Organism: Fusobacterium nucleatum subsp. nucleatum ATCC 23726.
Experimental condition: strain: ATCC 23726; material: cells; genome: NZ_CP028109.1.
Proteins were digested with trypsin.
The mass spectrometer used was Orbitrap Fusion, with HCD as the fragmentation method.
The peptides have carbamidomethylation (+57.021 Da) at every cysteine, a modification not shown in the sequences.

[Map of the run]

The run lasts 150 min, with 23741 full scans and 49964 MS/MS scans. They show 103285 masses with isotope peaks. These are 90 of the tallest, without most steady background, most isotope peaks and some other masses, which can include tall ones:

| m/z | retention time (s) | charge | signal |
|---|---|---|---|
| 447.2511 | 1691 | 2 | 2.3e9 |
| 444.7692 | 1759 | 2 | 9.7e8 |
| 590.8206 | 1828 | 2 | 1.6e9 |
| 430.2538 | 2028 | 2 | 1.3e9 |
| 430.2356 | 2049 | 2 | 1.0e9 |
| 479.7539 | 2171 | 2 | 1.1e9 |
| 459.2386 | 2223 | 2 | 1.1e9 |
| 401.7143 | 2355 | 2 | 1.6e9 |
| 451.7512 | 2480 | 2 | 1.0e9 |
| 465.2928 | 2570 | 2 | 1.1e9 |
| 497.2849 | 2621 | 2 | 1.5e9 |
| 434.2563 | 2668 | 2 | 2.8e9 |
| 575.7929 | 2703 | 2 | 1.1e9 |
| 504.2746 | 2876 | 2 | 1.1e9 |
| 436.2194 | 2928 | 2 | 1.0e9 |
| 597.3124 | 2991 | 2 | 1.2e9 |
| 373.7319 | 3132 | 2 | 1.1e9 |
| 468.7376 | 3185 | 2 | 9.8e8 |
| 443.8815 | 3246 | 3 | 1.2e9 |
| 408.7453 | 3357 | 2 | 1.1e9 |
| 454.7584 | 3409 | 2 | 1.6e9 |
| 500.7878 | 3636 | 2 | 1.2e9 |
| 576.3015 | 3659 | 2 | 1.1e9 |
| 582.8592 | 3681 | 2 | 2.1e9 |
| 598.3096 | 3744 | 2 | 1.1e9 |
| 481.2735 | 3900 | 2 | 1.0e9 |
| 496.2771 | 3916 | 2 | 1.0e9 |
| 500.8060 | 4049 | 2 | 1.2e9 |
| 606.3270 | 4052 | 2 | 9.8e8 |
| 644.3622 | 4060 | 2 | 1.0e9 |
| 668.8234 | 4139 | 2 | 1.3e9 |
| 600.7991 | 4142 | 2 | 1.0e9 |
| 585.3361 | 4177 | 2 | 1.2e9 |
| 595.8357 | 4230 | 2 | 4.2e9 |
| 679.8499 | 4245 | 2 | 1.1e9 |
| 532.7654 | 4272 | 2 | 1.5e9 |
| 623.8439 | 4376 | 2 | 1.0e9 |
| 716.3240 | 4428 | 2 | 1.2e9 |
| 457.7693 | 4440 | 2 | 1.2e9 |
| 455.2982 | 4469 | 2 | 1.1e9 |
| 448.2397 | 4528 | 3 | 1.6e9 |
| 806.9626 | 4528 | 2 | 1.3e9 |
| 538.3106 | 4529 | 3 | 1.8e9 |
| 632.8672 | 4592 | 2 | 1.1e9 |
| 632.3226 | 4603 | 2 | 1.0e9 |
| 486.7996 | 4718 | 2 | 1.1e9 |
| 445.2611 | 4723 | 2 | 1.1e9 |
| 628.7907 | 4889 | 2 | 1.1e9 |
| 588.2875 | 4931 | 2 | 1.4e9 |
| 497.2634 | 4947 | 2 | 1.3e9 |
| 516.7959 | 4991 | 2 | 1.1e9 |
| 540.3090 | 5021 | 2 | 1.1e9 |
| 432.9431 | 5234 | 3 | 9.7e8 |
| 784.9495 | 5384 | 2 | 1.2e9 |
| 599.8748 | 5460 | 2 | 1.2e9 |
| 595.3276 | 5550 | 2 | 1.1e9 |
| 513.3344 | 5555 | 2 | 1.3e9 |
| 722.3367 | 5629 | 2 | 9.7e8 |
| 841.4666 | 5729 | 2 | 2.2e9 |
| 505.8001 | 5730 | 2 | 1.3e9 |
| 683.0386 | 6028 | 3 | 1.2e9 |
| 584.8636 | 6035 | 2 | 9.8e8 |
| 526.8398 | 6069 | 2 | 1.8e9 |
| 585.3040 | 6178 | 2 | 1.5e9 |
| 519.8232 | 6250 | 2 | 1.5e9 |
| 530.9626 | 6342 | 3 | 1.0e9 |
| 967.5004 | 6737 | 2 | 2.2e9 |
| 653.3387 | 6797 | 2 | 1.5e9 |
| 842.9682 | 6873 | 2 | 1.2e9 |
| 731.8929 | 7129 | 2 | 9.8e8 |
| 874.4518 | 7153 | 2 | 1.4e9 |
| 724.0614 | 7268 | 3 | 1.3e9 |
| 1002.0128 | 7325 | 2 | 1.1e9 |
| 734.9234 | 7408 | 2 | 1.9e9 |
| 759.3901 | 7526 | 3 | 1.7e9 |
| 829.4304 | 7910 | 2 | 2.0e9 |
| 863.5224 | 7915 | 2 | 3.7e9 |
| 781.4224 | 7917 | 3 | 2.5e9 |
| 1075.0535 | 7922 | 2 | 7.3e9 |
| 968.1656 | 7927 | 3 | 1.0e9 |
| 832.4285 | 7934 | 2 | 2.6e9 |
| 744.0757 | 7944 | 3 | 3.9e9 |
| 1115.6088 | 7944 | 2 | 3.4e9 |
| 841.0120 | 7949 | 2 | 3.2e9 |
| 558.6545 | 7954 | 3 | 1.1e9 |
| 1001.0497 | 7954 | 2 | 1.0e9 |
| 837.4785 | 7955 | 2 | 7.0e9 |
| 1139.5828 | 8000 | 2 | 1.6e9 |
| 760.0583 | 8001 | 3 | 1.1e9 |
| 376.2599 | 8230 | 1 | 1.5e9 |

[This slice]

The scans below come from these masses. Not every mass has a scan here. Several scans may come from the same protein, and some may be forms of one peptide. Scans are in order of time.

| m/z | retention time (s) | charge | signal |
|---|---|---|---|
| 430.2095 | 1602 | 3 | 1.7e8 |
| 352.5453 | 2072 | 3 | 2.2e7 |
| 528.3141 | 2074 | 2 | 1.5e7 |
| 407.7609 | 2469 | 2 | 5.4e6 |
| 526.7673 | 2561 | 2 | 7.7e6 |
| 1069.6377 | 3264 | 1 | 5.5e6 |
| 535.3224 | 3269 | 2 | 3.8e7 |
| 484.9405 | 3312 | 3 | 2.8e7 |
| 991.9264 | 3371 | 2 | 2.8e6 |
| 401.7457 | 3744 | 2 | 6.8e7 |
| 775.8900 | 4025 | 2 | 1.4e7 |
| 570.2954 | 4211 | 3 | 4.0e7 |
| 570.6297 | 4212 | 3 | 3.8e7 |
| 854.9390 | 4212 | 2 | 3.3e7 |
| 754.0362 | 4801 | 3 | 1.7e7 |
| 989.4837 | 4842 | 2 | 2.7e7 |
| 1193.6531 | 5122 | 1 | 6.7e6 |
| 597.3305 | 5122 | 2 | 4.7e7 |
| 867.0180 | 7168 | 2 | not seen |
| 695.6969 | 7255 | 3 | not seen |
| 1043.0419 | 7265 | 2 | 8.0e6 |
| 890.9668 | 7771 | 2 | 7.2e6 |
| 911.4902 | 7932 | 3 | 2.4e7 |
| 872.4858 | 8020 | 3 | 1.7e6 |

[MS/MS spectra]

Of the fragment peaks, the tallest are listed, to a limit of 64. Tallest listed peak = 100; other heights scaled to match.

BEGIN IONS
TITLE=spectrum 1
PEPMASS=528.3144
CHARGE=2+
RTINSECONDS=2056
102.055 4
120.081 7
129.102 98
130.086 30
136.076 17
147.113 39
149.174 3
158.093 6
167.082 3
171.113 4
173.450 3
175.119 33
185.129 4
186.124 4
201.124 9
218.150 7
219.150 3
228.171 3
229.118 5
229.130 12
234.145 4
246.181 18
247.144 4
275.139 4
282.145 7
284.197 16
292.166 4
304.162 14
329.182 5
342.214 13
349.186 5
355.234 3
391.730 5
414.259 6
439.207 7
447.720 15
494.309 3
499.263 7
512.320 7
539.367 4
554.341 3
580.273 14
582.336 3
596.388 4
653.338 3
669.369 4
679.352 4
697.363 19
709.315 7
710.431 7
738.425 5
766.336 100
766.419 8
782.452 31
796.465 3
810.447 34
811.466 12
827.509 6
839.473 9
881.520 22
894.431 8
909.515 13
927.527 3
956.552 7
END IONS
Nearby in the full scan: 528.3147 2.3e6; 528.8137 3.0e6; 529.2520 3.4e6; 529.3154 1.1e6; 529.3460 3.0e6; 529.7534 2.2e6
Proposed peptides:
1. VENRPTIVK, 0.99
Protein: Bifunctional protein RfaE, domain I (rfaE, D5RFR1)
Peak annotations: y1 +K (147.113), y2 +V (246.181), y7 (827.509), y7²⁺ (414.259), y8 +E (956.552), b2 +VE (229.118), b4 +NR (499.263), b6 +PT (697.363), b6²⁺ (349.186), b7 +I (810.447), b8 +V (909.515), y1-H2O (129.102), y1-NH3 (130.086), y2-H2O (228.171), b6-H2O (679.352), a2 (201.124), a6 (669.369), a7 (782.452), a8 (881.520), E immonium (102.055)
Likely also present: YKGEFEER (2+), giving y1 (175.119), b2 (292.166), y2 (304.162), y4 (580.273), y5 (709.315), y6 (766.336), y7 (894.431)

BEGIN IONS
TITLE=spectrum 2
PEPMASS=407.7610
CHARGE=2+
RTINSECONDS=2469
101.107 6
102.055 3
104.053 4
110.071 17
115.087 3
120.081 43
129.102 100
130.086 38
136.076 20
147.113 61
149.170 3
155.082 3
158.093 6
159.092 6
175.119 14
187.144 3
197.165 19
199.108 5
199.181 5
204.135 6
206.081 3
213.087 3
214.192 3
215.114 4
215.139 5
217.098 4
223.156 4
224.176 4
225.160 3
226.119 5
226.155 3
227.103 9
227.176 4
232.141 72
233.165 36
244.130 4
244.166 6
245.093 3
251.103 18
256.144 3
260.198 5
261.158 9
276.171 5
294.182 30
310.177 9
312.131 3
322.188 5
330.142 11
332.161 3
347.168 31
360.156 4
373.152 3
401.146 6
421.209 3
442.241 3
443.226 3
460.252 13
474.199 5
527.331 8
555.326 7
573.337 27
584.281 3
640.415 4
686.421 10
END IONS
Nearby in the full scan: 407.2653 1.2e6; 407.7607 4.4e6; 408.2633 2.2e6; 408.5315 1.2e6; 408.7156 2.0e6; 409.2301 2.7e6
Proposed peptides:
1. KLILDGR, 0.99
Protein: ABC transporter ATP-binding protein (PSR69_08765, A0AAX3M9U9)
Peak annotations: y1 +R (175.119), y2 +G (232.141), y3 +D (347.168), y4 +L (460.252), y5 +I (573.337), y6 +L (686.421), y1-NH3 (158.093), y2-NH3 (215.114), y3-NH3 (330.142), y4-H2O (442.241), y4-NH3 (443.226), y5-H2O (555.326), b2-H2O (224.176), b2-NH3 (225.160), a1 (101.107), a2 (214.192)

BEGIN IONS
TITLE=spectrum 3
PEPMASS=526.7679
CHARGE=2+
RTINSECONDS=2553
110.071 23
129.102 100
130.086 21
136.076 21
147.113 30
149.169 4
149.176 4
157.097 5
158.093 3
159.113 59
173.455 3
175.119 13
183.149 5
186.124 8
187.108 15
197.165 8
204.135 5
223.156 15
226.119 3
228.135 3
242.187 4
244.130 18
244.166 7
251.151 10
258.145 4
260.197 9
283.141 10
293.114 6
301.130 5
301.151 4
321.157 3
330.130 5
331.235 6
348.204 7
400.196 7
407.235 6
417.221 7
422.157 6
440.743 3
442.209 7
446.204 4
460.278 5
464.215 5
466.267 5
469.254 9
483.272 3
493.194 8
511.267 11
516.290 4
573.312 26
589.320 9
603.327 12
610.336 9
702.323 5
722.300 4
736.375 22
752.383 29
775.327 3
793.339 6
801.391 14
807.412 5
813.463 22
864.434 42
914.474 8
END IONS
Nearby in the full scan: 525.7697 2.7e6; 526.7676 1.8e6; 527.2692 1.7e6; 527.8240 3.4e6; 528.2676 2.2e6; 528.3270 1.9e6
Proposed peptides:
1. VTNDYALEK, 0.65
2. KDDITEFGK, 0.15
Protein: a variant or close relative of ABC transporter ATP-binding protein (PSR69_08765, A0AAX3M9U9), if the peptide is right
Peak annotations (top candidate): y1 +K (147.113), y4 +ALE (460.278), y1-H2O (129.102), y1-NH3 (130.086), y2-H2O (258.145), Y immonium (136.076)
Likely also present: SVGAYGVNGAR (2+), giving y1 (175.119), b2 (187.108), b3 (244.130), y4 (417.221), y5 (516.290), y6 (573.312), y7 (736.375), y8 (807.412), y9 (864.434)

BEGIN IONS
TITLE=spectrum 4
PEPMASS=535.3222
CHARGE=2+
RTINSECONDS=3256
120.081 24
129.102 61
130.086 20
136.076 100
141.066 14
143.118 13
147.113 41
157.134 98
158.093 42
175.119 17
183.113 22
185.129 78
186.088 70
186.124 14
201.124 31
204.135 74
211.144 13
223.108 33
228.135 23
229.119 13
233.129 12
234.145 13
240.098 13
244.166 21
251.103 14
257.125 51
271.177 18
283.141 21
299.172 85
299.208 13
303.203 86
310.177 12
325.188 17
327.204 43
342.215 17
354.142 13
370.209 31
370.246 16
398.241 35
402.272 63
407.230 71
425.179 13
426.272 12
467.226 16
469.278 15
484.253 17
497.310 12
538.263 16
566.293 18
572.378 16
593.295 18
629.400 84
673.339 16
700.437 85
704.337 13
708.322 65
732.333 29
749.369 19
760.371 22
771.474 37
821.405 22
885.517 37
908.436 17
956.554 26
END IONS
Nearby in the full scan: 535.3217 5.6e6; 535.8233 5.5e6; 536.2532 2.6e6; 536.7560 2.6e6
Proposed peptides:
1. IANAAGGIVVGK, 0.99
Protein: Bifunctional protein RfaE, domain I (rfaE, D5RFR1)
Peak annotations: y1 +K (147.113), y2 +G (204.135), y3 +V (303.203), y4 +V (402.272), y6 +GI (572.378), y7 +G (629.400), y8 +A (700.437), y9 +A (771.474), y10 +N (885.517), y11 +A (956.554), b2 +IA (185.129), b3 +N (299.172), b4 +A (370.209), y1-H2O (129.102), y1-NH3 (130.086), y2-H2O (186.124), b7-NH3 (538.263), a2 (157.134), a3 (271.177), a4 (342.215), int(AN-CO) (158.093), int(AN) (186.088), int(GGI) (228.135), int(ANA) (257.125), int(GGIV) (327.204)

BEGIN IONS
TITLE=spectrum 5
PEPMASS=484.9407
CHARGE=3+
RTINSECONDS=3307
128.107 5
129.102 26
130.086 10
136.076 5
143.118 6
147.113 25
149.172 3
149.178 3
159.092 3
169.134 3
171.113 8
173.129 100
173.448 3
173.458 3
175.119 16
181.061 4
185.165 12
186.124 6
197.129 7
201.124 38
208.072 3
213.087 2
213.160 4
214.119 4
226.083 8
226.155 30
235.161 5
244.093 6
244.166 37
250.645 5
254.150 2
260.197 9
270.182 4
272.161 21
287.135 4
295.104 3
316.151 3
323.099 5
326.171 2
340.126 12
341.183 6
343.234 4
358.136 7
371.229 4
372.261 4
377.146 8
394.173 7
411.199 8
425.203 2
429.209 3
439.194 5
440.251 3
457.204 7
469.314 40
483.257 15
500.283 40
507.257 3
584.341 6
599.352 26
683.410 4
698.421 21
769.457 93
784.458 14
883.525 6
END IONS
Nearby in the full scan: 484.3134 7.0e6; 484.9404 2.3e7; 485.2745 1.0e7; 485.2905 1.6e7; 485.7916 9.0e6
Proposed peptides:
1. ENNVIVTVDPKPK, 0.99
Protein: Bifunctional protein RfaE, domain I (rfaE, D5RFR1)
Peak annotations: y1 +K (147.113), y2 +P (244.166), y3 +K (372.261), y4 +P (469.314), y4²⁺ (235.161), y5 +D (584.341), y6 +V (683.410), y7 +T (784.458), y8 +V (883.525), b2 +EN (244.093), b3 +N (358.136), b4 +V (457.204), y1-H2O (129.102), y1-NH3 (130.086), y2-H2O (226.155), b2-H2O (226.083), b3-H2O (340.126), b4-H2O (439.194), a4 (429.209), int(TVD) (316.151), int(DPK) (341.183), int(VDPK) (440.251)
Likely also present: TVAVVPVER (2+), giving y1 (175.119), b2 (201.124), b3 (272.161), b4 (371.229), y4 (500.283), y5 (599.352), y6 (698.421), y7 (769.457)

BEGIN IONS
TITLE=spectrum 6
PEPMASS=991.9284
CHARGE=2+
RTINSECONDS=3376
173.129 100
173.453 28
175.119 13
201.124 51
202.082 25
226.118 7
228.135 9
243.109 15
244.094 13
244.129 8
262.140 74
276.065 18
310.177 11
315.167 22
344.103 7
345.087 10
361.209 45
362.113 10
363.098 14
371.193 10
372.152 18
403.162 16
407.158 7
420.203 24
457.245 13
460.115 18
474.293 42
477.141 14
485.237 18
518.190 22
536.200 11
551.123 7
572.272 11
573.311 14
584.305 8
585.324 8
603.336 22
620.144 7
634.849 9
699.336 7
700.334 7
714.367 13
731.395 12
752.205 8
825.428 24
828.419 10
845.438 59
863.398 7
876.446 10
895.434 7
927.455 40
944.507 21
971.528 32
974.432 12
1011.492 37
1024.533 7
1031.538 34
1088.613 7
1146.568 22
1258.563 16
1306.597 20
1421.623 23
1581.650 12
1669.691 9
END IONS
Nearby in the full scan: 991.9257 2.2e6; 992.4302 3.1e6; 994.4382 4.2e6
Proposed peptides:
1. TVNSCDCDSVNQELVDK, 0.99
Protein: Transcriptional regulator, ArsR family (arsR, D5RDZ9)
Peak annotations: y2 +DK (262.140), y3 +V (361.209), y4 +L (474.293), y5 +E (603.336), y6 +Q (731.395), y7 +N (845.438), y8 +V (944.507), y9 +S (1031.538), y10 +D (1146.568), y11 +C (1306.597), y12 +D (1421.623), y13 +C (1581.650), b2 +TV (201.124), b3 +N (315.167), y2-H2O (244.129), y5-H2O (585.324), y6-NH3 (714.367), y7-NH3 (828.419), a2 (173.129), int(NS) (202.082), int(NQ) (243.109), int(CD) (276.065), int(NSC-H2O) (344.103), int(SCD-H2O) (345.087), int(NSC) (362.113), int(SCD) (363.098), int(QEL) (371.193), int(NQE) (372.152), int(NSCD) (477.141), int(NQEL) (485.237), int(CDCD) (551.123)

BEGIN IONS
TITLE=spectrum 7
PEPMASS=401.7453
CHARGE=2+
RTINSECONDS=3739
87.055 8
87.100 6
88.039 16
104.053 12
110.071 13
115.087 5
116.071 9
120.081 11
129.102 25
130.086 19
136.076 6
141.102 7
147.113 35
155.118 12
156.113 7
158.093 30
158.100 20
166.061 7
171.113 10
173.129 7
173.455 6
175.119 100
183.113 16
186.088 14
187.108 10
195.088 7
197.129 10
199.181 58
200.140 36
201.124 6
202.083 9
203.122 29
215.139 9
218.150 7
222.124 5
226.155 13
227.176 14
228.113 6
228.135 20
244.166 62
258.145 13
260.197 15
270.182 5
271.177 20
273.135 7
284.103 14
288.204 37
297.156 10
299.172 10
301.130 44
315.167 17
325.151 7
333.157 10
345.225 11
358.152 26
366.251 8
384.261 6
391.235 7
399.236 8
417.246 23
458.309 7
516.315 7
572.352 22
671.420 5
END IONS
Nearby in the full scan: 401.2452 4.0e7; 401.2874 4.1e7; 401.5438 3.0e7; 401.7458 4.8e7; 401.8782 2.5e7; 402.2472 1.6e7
Proposed peptides:
1. LINAFPK, 0.90
Protein: Bifunctional protein RfaE, domain I (rfaE, D5RFR1)
Peak annotations: y1 +K (147.113), y2 +P (244.166), y3 +F (391.235), b2 +LI (227.176), y1-H2O (129.102), y1-NH3 (130.086), y2-H2O (226.155), a2 (199.181), N immonium (87.055), F immonium (120.081)

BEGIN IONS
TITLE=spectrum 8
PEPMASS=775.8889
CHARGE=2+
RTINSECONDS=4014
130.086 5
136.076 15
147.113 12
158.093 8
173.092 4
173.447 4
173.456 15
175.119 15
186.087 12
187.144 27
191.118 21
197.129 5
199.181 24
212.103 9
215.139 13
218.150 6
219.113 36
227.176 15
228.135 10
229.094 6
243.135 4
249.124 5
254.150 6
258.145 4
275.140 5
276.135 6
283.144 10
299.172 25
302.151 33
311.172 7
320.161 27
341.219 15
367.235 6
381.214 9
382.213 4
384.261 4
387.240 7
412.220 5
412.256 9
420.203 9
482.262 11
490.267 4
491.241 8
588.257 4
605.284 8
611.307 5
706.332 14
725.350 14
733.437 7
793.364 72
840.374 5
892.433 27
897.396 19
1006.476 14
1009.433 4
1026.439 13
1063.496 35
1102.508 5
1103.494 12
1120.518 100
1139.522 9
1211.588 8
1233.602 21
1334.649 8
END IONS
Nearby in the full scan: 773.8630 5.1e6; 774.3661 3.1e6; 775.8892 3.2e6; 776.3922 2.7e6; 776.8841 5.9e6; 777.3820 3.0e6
Proposed peptides:
1. ILNSYPNELSGGMR, 0.40
Protein: ABC transporter ATP-binding protein (PSR69_08765, A0AAX3M9U9), if the peptide is right
Peak annotations: y1 +R (175.119), y4 +GGM (420.203), b2 +IL (227.176), b3 +N (341.219), y1-NH3 (158.093), a2 (199.181), Y immonium (136.076)

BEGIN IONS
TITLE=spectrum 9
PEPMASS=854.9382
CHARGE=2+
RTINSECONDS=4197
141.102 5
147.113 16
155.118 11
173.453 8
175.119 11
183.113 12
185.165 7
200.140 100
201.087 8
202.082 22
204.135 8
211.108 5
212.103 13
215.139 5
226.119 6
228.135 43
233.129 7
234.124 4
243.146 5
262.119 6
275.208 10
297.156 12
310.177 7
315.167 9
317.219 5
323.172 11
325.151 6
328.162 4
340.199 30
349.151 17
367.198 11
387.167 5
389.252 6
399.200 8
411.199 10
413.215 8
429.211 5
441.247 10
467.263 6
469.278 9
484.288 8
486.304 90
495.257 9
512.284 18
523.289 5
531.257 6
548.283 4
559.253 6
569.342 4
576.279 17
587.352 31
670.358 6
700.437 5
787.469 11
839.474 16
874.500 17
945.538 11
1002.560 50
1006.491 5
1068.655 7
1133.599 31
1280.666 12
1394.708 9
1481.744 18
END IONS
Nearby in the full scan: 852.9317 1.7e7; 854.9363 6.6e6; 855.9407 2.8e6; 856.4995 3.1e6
Proposed peptides:
1. NISNFMGASSITPNKK, 0.99
Protein: Bifunctional protein RfaE, domain I (rfaE, D5RFR1)
Peak annotations: y1 +K (147.113), y2 +K (275.208), y3 +N (389.252), y4 +P (486.304), y5 +T (587.352), y6 +I (700.437), y7 +S (787.469), y8 +S (874.500), y9 +A (945.538), y10 +G (1002.560), y11 +M (1133.599), y12 +F (1280.666), y13 +N (1394.708), y14 +S (1481.744), b2 +NI (228.135), b3 +S (315.167), b4 +N (429.211), b5 +F (576.279), y4-NH3 (469.278), y5-H2O (569.342), b2-NH3 (211.108), b3-H2O (297.156), b4-H2O (411.199), b5-NH3 (559.253), a2 (200.140), a5 (548.283), int(SN) (202.082), int(PN) (212.103), int(IT) (215.139), int(NF-CO) (234.124), int(NK) (243.146), int(NF) (262.119), int(PNK) (340.199), int(SNF) (349.151), int(TPNK) (441.247)

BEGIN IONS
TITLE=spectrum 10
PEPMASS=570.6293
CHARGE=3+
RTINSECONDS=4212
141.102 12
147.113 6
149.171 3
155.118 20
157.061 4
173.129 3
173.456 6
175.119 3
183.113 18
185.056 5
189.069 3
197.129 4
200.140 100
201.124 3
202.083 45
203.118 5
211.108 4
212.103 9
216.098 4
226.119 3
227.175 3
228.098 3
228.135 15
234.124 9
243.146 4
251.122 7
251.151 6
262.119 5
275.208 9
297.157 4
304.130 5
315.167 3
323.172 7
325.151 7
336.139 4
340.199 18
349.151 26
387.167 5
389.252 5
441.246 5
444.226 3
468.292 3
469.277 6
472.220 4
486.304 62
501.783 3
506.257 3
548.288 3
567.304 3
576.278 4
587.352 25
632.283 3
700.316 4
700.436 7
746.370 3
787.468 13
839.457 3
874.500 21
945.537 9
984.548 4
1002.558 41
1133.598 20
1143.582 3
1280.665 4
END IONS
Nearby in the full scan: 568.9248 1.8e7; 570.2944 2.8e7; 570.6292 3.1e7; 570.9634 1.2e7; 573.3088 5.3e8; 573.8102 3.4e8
Proposed peptides:
1. NISNFMGASSITPNKK via the M+1 peak, 0.99
Protein: Bifunctional protein RfaE, domain I (rfaE, D5RFR1)
Peak annotations: y1 +K (147.113), y2 +K (275.208), y3 +N (389.252), y4 +P (486.304), y5 +T (587.352), y6 +I (700.436), y7 +S (787.468), y8 +S (874.500), y9 +A (945.537), y10 +G (1002.558), y10²⁺ (501.783), y11 +M (1133.598), y11²⁺ (567.304), y12 +F (1280.665), b2 +NI (228.135), b3 +S (315.167), b5 +NF (576.278), y4-H2O (468.292), y4-NH3 (469.277), y10-H2O (984.548), b2-NH3 (211.108), b3-H2O (297.157), a2 (200.140), int(IS-CO) (173.129), int(IS-H2O) (183.113), int(MG) (189.069), int(IS) (201.124), int(SN) (202.083), int(PN) (212.103), int(GAS) (216.098), int(NF-CO) (234.124), int(NK) (243.146), int(NF) (262.119), int(FMG) (336.139), int(PNK) (340.199), int(SNF) (349.151), int(TPNK) (441.246)

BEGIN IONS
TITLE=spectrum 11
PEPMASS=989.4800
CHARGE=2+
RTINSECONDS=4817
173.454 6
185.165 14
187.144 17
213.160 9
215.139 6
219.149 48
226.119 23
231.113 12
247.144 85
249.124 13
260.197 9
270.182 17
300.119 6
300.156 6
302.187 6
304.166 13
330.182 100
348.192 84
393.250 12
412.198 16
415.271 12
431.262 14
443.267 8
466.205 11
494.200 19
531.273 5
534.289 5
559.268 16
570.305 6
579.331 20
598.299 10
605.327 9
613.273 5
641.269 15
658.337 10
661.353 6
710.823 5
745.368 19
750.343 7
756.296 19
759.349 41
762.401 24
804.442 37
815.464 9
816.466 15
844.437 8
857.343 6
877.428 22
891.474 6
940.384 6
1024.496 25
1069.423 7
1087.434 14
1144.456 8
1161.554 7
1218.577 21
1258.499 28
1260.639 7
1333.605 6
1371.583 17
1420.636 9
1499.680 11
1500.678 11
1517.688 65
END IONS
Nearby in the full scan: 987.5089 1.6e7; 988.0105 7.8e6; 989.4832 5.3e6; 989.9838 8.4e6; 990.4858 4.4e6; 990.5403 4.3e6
Proposed peptides: unidentified

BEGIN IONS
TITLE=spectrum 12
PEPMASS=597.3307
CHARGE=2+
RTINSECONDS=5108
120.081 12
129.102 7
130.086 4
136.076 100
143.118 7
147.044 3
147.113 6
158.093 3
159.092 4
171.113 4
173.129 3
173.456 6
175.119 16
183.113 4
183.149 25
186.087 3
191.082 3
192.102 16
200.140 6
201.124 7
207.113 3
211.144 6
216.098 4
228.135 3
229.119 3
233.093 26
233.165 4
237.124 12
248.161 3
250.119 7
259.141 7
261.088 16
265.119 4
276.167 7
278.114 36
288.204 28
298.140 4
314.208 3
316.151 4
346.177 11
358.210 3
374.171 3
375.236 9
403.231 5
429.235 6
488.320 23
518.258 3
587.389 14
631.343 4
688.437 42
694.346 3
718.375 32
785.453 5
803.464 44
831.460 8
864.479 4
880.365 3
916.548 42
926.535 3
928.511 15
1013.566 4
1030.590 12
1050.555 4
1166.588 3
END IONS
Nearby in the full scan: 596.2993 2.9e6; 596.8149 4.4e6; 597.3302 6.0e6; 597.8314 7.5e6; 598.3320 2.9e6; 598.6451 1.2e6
Proposed peptides:
1. YNLDTVLVTR, 0.99
Protein: Bifunctional protein RfaE, domain I (rfaE, D5RFR1)
Peak annotations: y1 +R (175.119), y2 +T (276.167), y3 +V (375.236), y4 +L (488.320), y5 +V (587.389), y6 +T (688.437), y7 +D (803.464), y8 +L (916.548), y9 +N (1030.590), b2 +YN (278.114), y1-NH3 (158.093), y2-NH3 (259.141), y3-NH3 (358.210), y7-H2O (785.453), y9-NH3 (1013.566), b2-NH3 (261.088), b3-NH3 (374.171), a2 (250.119), int(TV-CO) (173.129), int(TV-H2O) (183.113), int(NL-CO) (200.140), int(TV) (201.124), int(NL) (228.135), int(LD) (229.119), int(DTV-H2O) (298.140), int(TVL) (314.208), int(DTV) (316.151), int(LDTV) (429.235), Y immonium (136.076)

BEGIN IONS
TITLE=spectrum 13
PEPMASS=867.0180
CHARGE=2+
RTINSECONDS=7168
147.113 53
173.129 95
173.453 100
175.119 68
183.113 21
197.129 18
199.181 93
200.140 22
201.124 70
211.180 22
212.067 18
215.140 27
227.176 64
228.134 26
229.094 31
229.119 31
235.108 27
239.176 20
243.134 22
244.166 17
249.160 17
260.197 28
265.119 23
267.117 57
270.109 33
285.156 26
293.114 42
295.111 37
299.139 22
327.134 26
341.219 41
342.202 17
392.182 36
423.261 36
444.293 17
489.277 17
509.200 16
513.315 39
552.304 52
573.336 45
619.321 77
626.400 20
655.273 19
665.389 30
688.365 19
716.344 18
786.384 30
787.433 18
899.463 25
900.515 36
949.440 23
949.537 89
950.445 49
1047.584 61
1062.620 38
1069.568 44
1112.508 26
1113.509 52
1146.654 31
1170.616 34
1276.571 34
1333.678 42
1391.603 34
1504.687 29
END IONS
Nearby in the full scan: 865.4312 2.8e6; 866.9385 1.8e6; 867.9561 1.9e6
Proposed peptides: no reliable match
A peptide near this m/z would explain some peaks: SLNNNEIGNIIEYLK (2+), giving y1 (147.113), b2 (201.124), y2 (260.197), y3 (423.261), y4 (552.304), y5 (665.389), y8 (949.537), y9 (1062.620)

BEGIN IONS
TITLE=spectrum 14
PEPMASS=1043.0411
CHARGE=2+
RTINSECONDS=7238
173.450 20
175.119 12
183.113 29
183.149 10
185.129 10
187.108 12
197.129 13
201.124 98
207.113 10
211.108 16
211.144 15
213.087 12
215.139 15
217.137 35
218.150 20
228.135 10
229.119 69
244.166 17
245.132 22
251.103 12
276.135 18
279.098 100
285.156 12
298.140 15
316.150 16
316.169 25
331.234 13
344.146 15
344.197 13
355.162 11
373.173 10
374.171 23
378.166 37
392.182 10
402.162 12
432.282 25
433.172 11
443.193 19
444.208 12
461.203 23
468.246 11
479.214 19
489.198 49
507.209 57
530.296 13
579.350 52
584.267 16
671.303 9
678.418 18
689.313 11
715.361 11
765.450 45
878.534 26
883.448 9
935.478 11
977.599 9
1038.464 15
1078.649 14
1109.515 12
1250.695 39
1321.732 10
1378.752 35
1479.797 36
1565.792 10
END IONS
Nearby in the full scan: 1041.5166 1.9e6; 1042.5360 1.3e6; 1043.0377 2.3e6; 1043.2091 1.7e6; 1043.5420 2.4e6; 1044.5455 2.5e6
Proposed peptides:
1. EVYDVTGAGDTVISVFTLAK, 0.99
Protein: Bifunctional protein RfaE, domain I (rfaE, D5RFR1)
Peak annotations: y2 +AK (218.150), y3 +L (331.234), y4 +T (432.282), y5 +F (579.350), y6 +V (678.418), y7 +S (765.450), y8 +I (878.534), y9 +V (977.599), y10 +T (1078.649), y12 +GD (1250.695), y13 +A (1321.732), y14 +G (1378.752), y15 +T (1479.797), b2 +EV (229.119), b3 +Y (392.182), b4 +D (507.209), b2-H2O (211.108), b3-H2O (374.171), b4-H2O (489.198), b6-H2O (689.313), a2 (201.124), a4 (479.214), int(LA) (185.129), int(SV) (187.108), int(TL-H2O) (197.129), int(TL) (215.139), int(YD-CO) (251.103), int(YD) (279.098), int(DVT-H2O) (298.140), int(DVT) (316.150), int(DVTG) (373.173), int(VYD) (378.166)

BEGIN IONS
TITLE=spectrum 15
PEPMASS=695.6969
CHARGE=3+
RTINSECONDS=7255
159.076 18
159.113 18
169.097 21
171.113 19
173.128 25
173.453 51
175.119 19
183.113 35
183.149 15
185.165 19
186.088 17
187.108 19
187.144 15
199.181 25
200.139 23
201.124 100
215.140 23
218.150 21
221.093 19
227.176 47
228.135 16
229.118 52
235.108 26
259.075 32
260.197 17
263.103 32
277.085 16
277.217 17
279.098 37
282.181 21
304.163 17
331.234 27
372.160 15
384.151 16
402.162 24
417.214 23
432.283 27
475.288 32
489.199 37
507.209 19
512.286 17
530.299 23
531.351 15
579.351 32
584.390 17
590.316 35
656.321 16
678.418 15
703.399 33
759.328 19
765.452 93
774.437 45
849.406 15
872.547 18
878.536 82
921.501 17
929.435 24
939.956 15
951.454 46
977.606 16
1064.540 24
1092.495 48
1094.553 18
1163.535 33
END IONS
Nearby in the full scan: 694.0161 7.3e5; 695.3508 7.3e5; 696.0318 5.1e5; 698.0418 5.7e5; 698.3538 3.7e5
The same neutral mass as scan 14, at another charge and at about the same time. Shared peaks include scan 14's y2, y3, y4, y5, y6, y7, y8 and y9.
Proposed peptides:
1. EVYDVTGAGDTVISVFTLAK, 0.99
Protein: Bifunctional protein RfaE, domain I (rfaE, D5RFR1)
Peak annotations: y2 +AK (218.150), y3 +L (331.234), y4 +T (432.283), y5 +F (579.351), y6 +V (678.418), y7 +S (765.452), y8 +I (878.536), y9 +V (977.606), b2 +EV (229.118), b4 +YD (507.209), y2-H2O (200.139), b4-H2O (489.199), a2 (201.124), int(GAG) (186.088)

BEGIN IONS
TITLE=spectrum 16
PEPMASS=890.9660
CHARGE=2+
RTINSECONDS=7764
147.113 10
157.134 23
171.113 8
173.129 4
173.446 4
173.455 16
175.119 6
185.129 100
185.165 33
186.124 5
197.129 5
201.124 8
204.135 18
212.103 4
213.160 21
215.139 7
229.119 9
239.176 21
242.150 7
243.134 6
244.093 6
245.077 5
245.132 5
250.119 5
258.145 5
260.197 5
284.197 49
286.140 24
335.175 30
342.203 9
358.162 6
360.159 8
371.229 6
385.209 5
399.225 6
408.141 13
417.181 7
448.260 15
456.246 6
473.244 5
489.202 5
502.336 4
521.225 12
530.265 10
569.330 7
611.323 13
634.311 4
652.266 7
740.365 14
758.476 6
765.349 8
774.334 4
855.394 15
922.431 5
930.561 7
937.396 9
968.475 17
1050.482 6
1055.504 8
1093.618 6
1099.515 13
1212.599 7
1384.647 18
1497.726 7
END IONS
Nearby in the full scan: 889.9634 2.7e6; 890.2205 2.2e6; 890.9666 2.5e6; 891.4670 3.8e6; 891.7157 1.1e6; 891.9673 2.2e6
Proposed peptides:
1. IAVIGDLMLDEYIMGK, 0.99
Protein: Bifunctional protein RfaE, domain I (rfaE, D5RFR1)
Peak annotations: y1 +K (147.113), y2 +G (204.135), y3 +M (335.175), y4 +I (448.260), y5 +Y (611.323), y6 +E (740.365), y7 +D (855.394), y8 +L (968.475), y9 +M (1099.515), y10 +L (1212.599), y12 +GD (1384.647), y13 +I (1497.726), b2 +IA (185.129), b3 +V (284.197), b6 +IGD (569.330), y2-H2O (186.124), a2 (157.134), int(AV) (171.113), int(VI-CO) (185.165), int(DL-CO) (201.124), int(VI) (213.160), int(DL) (229.119), int(DE) (245.077), int(LM) (245.132), int(IGD) (286.140), int(LDE) (358.162), int(DLM) (360.159), int(VIGD) (385.209), int(IGDL) (399.225), int(DEY) (408.141), int(GDLM) (417.181), int(DLML) (473.244), int(MLDE) (489.202), int(LDEY) (521.225)

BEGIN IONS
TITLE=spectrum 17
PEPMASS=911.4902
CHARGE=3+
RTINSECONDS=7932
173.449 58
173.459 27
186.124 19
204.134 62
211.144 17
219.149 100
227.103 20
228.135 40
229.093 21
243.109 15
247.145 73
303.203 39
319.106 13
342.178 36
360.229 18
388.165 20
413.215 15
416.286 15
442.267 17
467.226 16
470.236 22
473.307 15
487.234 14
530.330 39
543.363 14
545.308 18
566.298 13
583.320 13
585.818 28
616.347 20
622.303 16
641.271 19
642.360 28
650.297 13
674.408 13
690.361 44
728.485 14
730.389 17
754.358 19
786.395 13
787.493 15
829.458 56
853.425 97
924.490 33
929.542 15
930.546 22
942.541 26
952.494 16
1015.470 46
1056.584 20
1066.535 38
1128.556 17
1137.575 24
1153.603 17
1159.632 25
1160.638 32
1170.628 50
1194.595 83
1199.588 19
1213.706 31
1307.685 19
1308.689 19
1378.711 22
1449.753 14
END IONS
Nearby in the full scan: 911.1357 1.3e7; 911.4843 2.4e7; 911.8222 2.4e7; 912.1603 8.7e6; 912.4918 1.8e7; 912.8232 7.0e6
Proposed peptides:
1. FVLGGAANVINNLAALGANVYCGGLVGK, 0.99
Protein: Bifunctional protein RfaE, domain I (rfaE, D5RFR1)
Peak annotations: y2 +GK (204.134), y3 +V (303.203), y4 +L (416.286), y5 +G (473.307), y6 +G (530.330), y7 +C (690.361), y8 +Y (853.425), y9 +V (952.494), y10 +N (1066.535), y11 +A (1137.575), y12 +G (1194.595), y13 +L (1307.685), y14 +A (1378.711), y15 +A (1449.753), b2 +FV (247.145), b3 +L (360.229), b6 +GGA (545.308), b7 +A (616.347), b8 +N (730.389), b9 +V (829.458), b10 +I (942.541), b11 +N (1056.584), b12 +N (1170.628), y2-H2O (186.124), b12-NH3 (1153.603), a2 (219.149), int(IN) (228.135), int(NN) (229.093), int(GAN) (243.109), int(INN) (342.178), int(CGGL) (388.165), int(NNLA) (413.215), y13 M+1 (1308.689)
Likely also present: DGMTVHIGGFIACGTPESIITALIEK (3+), giving b6 (641.271), y6 (674.408), b7 (754.358), y7 (787.493), b10 (1015.470), b11 (1128.556), b12 (1199.588), y11 (1213.706)

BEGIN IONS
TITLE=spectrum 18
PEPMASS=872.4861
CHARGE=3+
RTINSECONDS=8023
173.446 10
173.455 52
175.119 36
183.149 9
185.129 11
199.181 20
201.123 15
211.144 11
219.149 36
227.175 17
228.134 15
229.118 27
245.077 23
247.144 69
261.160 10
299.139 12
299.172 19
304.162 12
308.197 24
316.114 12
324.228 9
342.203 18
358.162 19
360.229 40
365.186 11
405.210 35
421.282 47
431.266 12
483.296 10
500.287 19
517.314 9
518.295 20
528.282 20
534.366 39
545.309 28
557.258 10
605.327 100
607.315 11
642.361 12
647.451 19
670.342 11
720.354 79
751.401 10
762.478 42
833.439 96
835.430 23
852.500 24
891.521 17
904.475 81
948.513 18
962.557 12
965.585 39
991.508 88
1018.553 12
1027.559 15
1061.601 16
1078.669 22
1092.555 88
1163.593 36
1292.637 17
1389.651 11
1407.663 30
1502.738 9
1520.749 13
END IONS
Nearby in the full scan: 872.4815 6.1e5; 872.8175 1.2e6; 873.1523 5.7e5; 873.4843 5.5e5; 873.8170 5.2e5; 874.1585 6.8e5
Proposed peptides: not identified

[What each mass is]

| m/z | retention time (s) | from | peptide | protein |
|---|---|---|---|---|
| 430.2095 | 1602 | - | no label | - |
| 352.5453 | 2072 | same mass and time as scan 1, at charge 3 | VENRPTIVK | rfaE |
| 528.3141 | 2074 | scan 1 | VENRPTIVK | rfaE |
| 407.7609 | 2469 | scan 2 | KLILDGR | ABC transporter ATP-binding protein (A0AAX3M9U9) |
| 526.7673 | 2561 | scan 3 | VTNDYALEK (uncertain) | a variant or close relative of ABC transporter ATP-binding protein (A0AAX3M9U9), if the peptide is right |
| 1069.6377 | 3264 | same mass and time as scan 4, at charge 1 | IANAAGGIVVGK | rfaE |
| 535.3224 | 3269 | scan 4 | IANAAGGIVVGK | rfaE |
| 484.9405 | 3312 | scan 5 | ENNVIVTVDPKPK | rfaE |
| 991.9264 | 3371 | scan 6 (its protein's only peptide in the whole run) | TVNSCDCDSVNQELVDK | arsR (rests on one peptide) |
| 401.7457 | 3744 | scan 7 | LINAFPK | rfaE |
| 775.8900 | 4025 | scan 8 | ILNSYPNELSGGMR (only a guess) | ABC transporter ATP-binding protein (A0AAX3M9U9), if the peptide is right |
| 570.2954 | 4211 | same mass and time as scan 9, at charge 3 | NISNFMGASSITPNKK | rfaE |
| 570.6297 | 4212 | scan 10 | NISNFMGASSITPNKK via the M+1 peak | rfaE |
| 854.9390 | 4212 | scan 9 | NISNFMGASSITPNKK | rfaE |
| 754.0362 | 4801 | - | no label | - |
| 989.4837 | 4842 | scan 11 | no label | - |
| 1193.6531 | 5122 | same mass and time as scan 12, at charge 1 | YNLDTVLVTR | rfaE |
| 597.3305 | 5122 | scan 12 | YNLDTVLVTR | rfaE |
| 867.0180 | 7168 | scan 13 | no label | - |
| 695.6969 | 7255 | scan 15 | EVYDVTGAGDTVISVFTLAK | rfaE |
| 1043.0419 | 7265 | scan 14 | EVYDVTGAGDTVISVFTLAK | rfaE |
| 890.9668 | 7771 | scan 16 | IAVIGDLMLDEYIMGK | rfaE |
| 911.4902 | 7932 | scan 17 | FVLGGAANVINNLAALGANVYCGGLVGK | rfaE |
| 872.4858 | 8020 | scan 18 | no label | - |

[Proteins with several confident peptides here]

- Scans 1, 4, 5, 7, 9, 10, 12, 14, 15, 16 and 17: 9 peptides of Bifunctional protein RfaE, domain I (rfaE, D5RFR1). These scans cover residues 14-29, 49-76, 83-89, 99-107, 174-202, 227-236, 257-276 and 288-299 of its 326 residues.